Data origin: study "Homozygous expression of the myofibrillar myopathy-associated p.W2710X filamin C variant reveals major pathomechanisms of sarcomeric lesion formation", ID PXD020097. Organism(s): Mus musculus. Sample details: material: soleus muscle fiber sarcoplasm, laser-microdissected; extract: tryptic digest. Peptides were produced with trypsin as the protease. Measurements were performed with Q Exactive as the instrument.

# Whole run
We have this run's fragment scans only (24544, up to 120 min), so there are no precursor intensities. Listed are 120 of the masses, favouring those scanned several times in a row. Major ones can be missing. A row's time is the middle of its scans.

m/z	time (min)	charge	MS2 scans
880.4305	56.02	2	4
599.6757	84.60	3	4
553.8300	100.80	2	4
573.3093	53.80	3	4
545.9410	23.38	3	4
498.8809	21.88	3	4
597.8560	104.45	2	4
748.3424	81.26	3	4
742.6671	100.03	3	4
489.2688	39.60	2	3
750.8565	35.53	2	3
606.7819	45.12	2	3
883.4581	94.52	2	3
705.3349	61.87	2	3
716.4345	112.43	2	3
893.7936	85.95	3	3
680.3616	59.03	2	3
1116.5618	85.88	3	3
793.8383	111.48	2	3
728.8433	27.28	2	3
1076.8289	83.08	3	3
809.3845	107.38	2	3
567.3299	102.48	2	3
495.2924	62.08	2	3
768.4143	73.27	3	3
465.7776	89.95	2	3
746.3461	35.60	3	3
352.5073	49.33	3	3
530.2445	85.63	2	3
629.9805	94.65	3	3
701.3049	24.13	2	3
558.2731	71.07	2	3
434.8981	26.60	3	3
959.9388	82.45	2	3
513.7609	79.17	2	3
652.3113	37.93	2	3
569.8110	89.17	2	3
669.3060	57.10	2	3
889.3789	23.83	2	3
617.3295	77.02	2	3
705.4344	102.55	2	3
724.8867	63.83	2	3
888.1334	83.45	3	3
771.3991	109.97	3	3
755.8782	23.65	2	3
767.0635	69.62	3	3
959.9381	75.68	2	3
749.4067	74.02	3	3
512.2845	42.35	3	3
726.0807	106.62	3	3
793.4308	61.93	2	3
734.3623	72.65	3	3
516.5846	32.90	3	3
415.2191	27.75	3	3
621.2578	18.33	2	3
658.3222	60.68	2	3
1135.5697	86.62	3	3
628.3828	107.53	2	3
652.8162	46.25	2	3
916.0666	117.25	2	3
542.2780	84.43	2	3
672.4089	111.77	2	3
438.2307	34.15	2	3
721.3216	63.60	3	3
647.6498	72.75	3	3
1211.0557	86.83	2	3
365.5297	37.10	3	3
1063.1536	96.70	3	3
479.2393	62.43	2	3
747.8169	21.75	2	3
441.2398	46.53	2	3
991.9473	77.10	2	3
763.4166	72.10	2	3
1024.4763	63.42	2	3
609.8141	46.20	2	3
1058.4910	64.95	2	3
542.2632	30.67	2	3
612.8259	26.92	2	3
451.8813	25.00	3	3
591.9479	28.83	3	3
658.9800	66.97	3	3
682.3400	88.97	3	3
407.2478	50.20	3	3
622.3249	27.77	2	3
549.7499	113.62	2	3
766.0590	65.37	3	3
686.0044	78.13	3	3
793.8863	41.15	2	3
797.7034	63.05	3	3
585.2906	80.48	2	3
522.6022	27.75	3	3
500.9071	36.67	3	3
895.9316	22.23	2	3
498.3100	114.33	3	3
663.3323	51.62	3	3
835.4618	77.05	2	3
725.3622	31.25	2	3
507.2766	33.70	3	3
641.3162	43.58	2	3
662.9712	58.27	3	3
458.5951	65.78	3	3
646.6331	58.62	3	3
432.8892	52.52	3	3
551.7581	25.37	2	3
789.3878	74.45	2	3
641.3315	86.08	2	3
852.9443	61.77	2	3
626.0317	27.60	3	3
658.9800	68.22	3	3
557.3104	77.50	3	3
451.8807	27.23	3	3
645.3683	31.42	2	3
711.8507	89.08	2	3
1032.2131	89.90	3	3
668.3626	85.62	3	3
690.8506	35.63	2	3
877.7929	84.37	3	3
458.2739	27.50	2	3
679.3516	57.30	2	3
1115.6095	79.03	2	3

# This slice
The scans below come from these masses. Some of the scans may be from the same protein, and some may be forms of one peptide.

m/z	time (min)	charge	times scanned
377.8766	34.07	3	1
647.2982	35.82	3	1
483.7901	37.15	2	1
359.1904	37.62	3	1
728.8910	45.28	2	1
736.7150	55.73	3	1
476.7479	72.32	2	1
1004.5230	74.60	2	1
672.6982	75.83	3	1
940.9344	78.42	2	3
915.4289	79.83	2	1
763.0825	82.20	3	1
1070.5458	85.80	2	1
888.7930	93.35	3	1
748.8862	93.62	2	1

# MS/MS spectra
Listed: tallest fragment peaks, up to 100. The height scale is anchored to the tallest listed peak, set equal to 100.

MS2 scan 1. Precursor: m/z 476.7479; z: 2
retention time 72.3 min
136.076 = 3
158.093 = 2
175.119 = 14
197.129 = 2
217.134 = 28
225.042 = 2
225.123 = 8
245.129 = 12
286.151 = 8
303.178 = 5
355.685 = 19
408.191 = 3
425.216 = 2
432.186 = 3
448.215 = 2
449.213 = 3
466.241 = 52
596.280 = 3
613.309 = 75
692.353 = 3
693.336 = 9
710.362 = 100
Rank 1: [Acetyl]-SLPFYQR
P(correct): 0.99
Other possibilities: none
From: Myomesin-1 (Myom1, Q62234)
Peaks accounted for:
ion	m/z
Imm-Y	136.076
y1-NH3	158.093
y1	175.119
int. PF-CO	217.134
b2-H2O	225.123
int. PF	245.129
y2-NH3	286.151
y2	303.178
y5²⁺	355.685
int. PFY	408.191
y3-NH3	449.213
y3	466.241
y4-NH3	596.280
y4	613.309
y5-NH3	693.336
y5	710.362

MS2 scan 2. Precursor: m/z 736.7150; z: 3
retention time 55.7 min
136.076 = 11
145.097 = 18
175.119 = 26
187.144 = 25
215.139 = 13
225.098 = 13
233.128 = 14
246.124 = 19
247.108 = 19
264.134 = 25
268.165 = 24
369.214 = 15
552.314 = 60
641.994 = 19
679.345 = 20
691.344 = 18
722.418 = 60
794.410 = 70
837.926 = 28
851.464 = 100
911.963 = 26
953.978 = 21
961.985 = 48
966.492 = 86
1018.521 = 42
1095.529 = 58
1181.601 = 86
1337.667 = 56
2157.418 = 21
Rank 1: ATLTFSHLNKEDEGLYTIR
P(correct): 0.99
Other possibilities: none
From: Myomesin-1 (Myom1, Q62234)
Peaks accounted for:
ion	m/z
Imm-Y	136.076
a2	145.097
y1	175.119
int. TL-CO	187.144
int. TL	215.139
int. SH	225.098
b3-H2O	268.165
b4-H2O	369.214
y4	552.314
b12²⁺	679.345
y6	722.418
y13²⁺	794.410
y14²⁺	837.926
y7	851.464
y16²⁺	961.985
y8	966.492
y17²⁺	1018.521
y9	1095.529
y11	1337.667

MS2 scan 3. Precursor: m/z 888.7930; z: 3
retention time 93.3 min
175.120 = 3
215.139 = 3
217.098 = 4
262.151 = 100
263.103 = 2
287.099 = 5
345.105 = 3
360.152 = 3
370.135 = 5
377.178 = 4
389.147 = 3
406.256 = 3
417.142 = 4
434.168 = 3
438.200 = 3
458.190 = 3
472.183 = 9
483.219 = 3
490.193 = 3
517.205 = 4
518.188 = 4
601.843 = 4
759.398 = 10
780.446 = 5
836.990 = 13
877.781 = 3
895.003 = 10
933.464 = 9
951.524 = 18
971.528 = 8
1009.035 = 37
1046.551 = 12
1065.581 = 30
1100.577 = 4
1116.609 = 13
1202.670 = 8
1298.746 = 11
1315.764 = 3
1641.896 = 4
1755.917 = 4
Rank 1: unknown

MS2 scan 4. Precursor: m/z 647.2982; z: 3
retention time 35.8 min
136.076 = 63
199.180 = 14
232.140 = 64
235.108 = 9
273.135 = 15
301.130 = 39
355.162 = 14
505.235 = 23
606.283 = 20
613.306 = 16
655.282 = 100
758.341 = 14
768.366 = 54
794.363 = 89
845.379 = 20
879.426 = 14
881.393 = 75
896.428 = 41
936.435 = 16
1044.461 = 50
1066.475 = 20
Rank 1: HYPEAGIQYSSTTTGDGR
P(correct): 0.99
Other possibilities: none
From: NADH dehydrogenase [ubiquinone] 1 alpha subcomplex subunit 10, mitochondrial (Ndufa10, Q99LC3)
Peaks accounted for:
ion	m/z
Imm-Y	136.076
y2	232.140
a2	273.135
b2	301.130
int. PEAG	355.162
y5	505.235
y6	606.283
b6	655.282
b7	768.366
y8	794.363
y9	881.393
b8	896.428
y10	1044.461

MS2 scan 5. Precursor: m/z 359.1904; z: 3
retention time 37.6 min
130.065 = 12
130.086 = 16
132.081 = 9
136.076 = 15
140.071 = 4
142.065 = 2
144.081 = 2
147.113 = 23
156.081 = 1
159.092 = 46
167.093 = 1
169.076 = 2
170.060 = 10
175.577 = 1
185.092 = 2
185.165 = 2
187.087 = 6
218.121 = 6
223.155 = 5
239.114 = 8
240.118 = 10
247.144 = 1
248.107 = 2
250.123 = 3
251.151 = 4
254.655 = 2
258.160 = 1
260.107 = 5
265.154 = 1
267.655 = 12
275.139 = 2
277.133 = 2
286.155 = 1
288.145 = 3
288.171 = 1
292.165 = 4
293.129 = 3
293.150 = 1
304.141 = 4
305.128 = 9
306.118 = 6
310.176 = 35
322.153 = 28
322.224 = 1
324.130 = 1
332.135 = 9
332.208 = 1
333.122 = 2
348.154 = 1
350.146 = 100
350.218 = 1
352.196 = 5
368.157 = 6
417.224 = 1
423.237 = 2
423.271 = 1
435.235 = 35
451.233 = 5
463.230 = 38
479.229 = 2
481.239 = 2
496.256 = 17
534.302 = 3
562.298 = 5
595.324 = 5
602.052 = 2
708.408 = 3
Rank 1: ETHIVWYK
P(correct): 0.99
Other possibilities: none
From: Myomesin-1 (Myom1, Q62234)
Peaks accounted for:
ion	m/z
y1-NH3	130.086
Imm-Y	136.076
y1	147.113
Imm-W	159.092
b3-H2O²⁺	175.577
int. HI-CO	223.155
int. TH	239.114
y3-NH3²⁺	240.118
int. HI	251.151
int. VW-CO	258.160
int. VW	286.155
y2-H2O	292.165
y2-NH3	293.150
y2	310.176
b3-H2O	350.146
int. HIV	350.218
int. THI	352.196
b3	368.157
y6²⁺	423.237
b4-H2O	463.230
y3-NH3	479.229
b4	481.239
y3	496.256
b5-H2O	562.298
y4	595.324
y5	708.408

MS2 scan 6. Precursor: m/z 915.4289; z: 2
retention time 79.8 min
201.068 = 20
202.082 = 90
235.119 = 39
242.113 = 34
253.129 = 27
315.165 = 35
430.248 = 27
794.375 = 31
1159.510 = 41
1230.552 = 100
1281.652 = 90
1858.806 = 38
Rank 1: SNIWVAGDAAC[Carbamidomethyl]FYDIK
P(correct): 0.90
Other possibilities: none
From: Apoptosis-inducing factor 1, mitochondrial (Aifm1, Q9Z0X1)
Peaks accounted for:
ion	m/z
b2	202.082
b3	315.165
y10	1159.510
y11	1230.552

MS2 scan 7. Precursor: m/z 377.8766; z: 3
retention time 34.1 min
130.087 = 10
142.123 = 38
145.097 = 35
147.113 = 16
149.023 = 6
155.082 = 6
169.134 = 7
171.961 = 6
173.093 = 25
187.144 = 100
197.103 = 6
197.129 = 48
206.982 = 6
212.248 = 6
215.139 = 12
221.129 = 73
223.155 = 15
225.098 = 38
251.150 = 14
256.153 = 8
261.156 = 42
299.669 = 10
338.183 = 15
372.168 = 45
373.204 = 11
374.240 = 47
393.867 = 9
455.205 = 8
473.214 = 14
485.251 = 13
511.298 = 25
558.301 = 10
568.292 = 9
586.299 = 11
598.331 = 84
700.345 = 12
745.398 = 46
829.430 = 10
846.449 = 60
Against scan 2, this peptide measures about 1076.52 Da lighter. Moved by the same mass, divided by the ion's charge: that scan's y11 to 261.156 (y2 here), y13²⁺ to 256.153 (y4²⁺ here), y14²⁺ to 299.669 (y5²⁺ here).
Rank 1: ATLTFSHLNK
P(correct): 0.99
Other possibilities: none
From: Myomesin-1 (Myom1, Q62234)
Peaks accounted for:
ion	m/z
y1-NH3	130.087
a2	145.097
y1	147.113
b2-H2O	155.082
b2	173.093
int. TL-CO	187.144
int. SH-CO	197.103
int. TL-H2O	197.129
int. TL	215.139
int. HL-CO	223.155
int. SH	225.098
int. HL	251.150
y4²⁺	256.153
y2	261.156
y5²⁺	299.669
int. SHL	338.183
int. FSH	372.168
y6²⁺	373.204
y3	374.240
int. TFSH	473.214
int. FSHL	485.251
y4	511.298
y5	598.331
y6	745.398
y7-NH3	829.430
y7	846.449

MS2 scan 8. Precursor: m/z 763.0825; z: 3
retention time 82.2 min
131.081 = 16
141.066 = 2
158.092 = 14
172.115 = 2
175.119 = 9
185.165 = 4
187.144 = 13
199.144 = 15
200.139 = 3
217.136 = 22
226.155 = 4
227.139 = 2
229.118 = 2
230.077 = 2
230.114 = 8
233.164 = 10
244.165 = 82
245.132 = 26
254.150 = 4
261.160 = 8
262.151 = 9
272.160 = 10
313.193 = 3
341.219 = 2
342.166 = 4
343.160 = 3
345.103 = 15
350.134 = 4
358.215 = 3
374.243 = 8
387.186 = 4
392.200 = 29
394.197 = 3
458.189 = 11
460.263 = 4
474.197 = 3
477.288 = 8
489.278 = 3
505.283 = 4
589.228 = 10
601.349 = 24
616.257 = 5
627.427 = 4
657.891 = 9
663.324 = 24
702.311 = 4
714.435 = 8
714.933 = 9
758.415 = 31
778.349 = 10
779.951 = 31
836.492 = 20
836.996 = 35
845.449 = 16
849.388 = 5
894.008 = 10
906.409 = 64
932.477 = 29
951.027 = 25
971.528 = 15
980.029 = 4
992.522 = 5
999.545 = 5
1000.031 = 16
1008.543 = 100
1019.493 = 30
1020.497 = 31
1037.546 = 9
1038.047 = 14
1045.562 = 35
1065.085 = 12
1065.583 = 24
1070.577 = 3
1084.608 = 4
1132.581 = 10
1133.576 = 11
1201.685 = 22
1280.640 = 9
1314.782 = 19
Rank 1: [Carbamidomethyl]-TLDNDIMLIKLSSP[Oxidation]VTLNAR
P(correct): 0.40
Other possibilities: none
From: trypsin (Try10, Q792Z1), if the peptide is right
Peaks accounted for:
ion	m/z
a1	131.081
y1-NH3	158.092
y1	175.119
a2	244.165
b2-H2O	254.150
b2	272.160
int. LDN	343.160
int. DND	345.103
int. IML	358.215
b3	387.186
int. LDND	458.189
y11²⁺	601.349
b5	616.257
y12²⁺	657.891
y13²⁺	714.435
y13²⁺ isotope	714.933
y14²⁺	779.951
y15²⁺	836.492
y15²⁺ isotope	836.996
y16²⁺	894.008
y17²⁺	951.027
y18-H2O²⁺	999.545
y18-NH3²⁺	1000.031
y18²⁺	1008.543
y19²⁺	1065.085
y19²⁺ isotope	1065.583
y11	1201.685
y12	1314.782

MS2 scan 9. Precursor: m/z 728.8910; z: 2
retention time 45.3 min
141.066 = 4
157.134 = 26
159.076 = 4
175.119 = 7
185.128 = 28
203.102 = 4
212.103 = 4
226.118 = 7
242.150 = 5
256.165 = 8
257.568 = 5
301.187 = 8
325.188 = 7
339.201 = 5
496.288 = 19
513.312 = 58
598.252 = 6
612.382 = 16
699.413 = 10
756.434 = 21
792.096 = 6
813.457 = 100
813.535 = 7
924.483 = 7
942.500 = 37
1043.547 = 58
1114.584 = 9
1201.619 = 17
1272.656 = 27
Rank 1: AIASATEGGSVPQIR
P(correct): 0.99
Other possibilities: none
From: Apoptosis-inducing factor 1, mitochondrial (Aifm1, Q9Z0X1)
Peaks accounted for:
ion	m/z
int. AS-H2O	141.066
a2	157.134
int. AS	159.076
y1	175.119
b2	185.128
int. PQ	226.118
int. QI	242.150
b3	256.165
b4-H2O	325.188
int. PQI	339.201
y4-NH3	496.288
y4	513.312
y5	612.382
y6	699.413
y7	756.434
y8	813.457
y9-H2O	924.483
y9	942.500
y10	1043.547
y11	1114.584
y12	1201.619
y13	1272.656

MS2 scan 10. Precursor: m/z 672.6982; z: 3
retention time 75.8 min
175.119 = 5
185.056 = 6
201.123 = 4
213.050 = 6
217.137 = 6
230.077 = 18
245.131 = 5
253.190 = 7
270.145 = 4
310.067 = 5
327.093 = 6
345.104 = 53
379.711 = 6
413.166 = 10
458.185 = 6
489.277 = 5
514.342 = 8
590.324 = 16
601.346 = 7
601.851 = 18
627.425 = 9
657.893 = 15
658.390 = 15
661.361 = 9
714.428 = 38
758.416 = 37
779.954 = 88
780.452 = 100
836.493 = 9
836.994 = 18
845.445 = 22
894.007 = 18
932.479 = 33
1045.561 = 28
Rank 1: DNDIMLIKLSSP[Oxidation]VTLNAR
P(correct): 0.90
Other possibilities: none
From: trypsin (Try10, Q792Z1)
Peaks accounted for:
ion	m/z
y1	175.119
int. LS	201.123
b2-NH3	213.050
int. IM-CO	217.137
b2	230.077
int. IM	245.131
b3-H2O	327.093
b3	345.104
b4	458.185
y11²⁺	601.346
y12²⁺	657.893
y12²⁺ isotope	658.390
y13²⁺	714.428
y14²⁺	779.954
y14²⁺ isotope	780.452
y15²⁺	836.493
y15²⁺ isotope	836.994
y16²⁺	894.007

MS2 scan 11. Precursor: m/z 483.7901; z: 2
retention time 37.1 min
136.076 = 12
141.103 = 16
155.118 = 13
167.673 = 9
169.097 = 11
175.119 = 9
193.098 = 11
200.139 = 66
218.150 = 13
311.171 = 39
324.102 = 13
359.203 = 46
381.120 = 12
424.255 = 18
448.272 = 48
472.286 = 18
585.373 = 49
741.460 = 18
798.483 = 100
Rank 1: APGK[Formyl]IIPSR
P(correct): 0.90
Other possibilities: none
From: Myomesin-1 (Myom1, Q62234)
Peaks accounted for:
ion	m/z
a2	141.103
b2	169.097
y1	175.119
int. PGK[Formyl]	311.171
y3	359.203
int. PGK[Formyl]I	424.255
y8²⁺	448.272
y4	472.286
y5	585.373
y6	741.460
y7	798.483

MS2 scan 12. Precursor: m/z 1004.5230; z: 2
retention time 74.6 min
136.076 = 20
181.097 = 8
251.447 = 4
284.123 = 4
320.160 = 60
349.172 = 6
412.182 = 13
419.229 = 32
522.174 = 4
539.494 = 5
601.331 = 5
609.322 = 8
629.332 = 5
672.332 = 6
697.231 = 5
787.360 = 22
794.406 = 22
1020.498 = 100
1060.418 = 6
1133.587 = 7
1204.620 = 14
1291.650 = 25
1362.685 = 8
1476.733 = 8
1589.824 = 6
Rank 1: YRVLNASAIPEGQFIDSK
P(correct): 0.90
Other possibilities: none
From: Myosin-3 (Myh3, P13541)
Peaks accounted for:
ion	m/z
Imm-Y	136.076
int. PEG	284.123
y3	349.172
int. PEGQ	412.182
y5	609.322
b5-NH3	629.332
int. PEGQFI	672.332
y7	794.406
y9	1020.498
y10	1133.587
y11	1204.620
y12	1291.650
y13	1362.685
y14	1476.733
y15	1589.824

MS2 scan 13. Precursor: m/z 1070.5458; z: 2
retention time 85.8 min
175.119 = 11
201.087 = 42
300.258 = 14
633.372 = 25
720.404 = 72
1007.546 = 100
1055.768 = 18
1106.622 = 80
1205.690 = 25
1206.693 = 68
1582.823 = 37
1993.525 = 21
Rank 1: AEVEEYDVVVSTVSPTFIR
P(correct): 0.90
Other possibilities: none
From: Dehydrogenase/reductase SDR family member 7C (Dhrs7c, Q8CHS7)
Peaks accounted for:
ion	m/z
y1	175.119
b2	201.087
y5	633.372
y6	720.404
y9	1007.546
y10	1106.622
y11	1205.690

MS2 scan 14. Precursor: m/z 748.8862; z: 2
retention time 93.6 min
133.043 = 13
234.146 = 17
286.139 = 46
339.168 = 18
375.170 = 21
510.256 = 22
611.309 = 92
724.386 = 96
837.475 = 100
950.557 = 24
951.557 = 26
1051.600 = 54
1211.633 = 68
Rank 1: DGIC[Carbamidomethyl]TLLITEFSK
P(correct): 0.99
Other possibilities: none
From: Myomesin-1 (Myom1, Q62234)
Peaks accounted for:
ion	m/z
Imm-C(cam)	133.043
y2	234.146
b3	286.139
int. IC[Carbamidomethyl]T	375.170
y4	510.256
y5	611.309
y6	724.386
y7	837.475
y8	950.557
y8 isotope	951.557
y9	1051.600
y10	1211.633

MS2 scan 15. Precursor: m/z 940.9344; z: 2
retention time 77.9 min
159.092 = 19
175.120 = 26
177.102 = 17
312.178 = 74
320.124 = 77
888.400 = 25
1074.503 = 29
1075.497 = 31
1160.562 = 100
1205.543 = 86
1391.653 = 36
Rank 1: GFDVASVMSVTLSC[Carbamidomethyl]DHR
P(correct): 0.90
Other possibilities: none
From: Dihydrolipoyllysine-residue acetyltransferase component of pyruvate dehydrogenase complex, mitochondrial (Dlat, Q8BMF4)
Peaks accounted for:
ion	m/z
y1	175.120
a2	177.102
y2	312.178
b3	320.124
y7	888.400
y9	1074.503
y9 isotope	1075.497
y10	1205.543
y12	1391.653

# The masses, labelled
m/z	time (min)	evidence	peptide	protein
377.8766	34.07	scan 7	ATLTFSHLNK	Myom1
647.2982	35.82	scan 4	HYPEAGIQYSSTTTGDGR	Ndufa10
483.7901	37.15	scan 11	APGK[Formyl]IIPSR	Myom1
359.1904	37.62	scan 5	ETHIVWYK	Myom1
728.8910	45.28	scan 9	AIASATEGGSVPQIR	Aifm1
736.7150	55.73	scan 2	ATLTFSHLNKEDEGLYTIR	Myom1
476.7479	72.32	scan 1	[Acetyl]-SLPFYQR	Myom1
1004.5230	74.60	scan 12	YRVLNASAIPEGQFIDSK	Myh3
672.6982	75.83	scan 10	DNDIMLIKLSSP[Oxidation]VTLNAR	Try10
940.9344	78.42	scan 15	GFDVASVMSVTLSC[Carbamidomethyl]DHR	Dlat
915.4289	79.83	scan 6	SNIWVAGDAAC[Carbamidomethyl]FYDIK	Aifm1
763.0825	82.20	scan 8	[Carbamidomethyl]-TLDNDIMLIKLSSP[Oxidation]VTLNAR (only a guess)	Try10, if the peptide is right
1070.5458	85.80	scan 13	AEVEEYDVVVSTVSPTFIR	Dhrs7c
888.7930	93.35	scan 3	no label	-
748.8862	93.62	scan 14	DGIC[Carbamidomethyl]TLLITEFSK	Myom1

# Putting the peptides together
- Scans 1, 2, 5, 7, 11 and 14: 6 peptides of Myomesin-1 (Myom1, Q62234). These scans cover residues 2-8, 445-463, 721-729, 1368-1375 and 1390-1402 of its 1667 residues.
- Scans 6 and 9: 2 peptides of Apoptosis-inducing factor 1, mitochondrial (Aifm1, Q9Z0X1). These scans cover residues 112-126 and 430-445 of its 612 residues.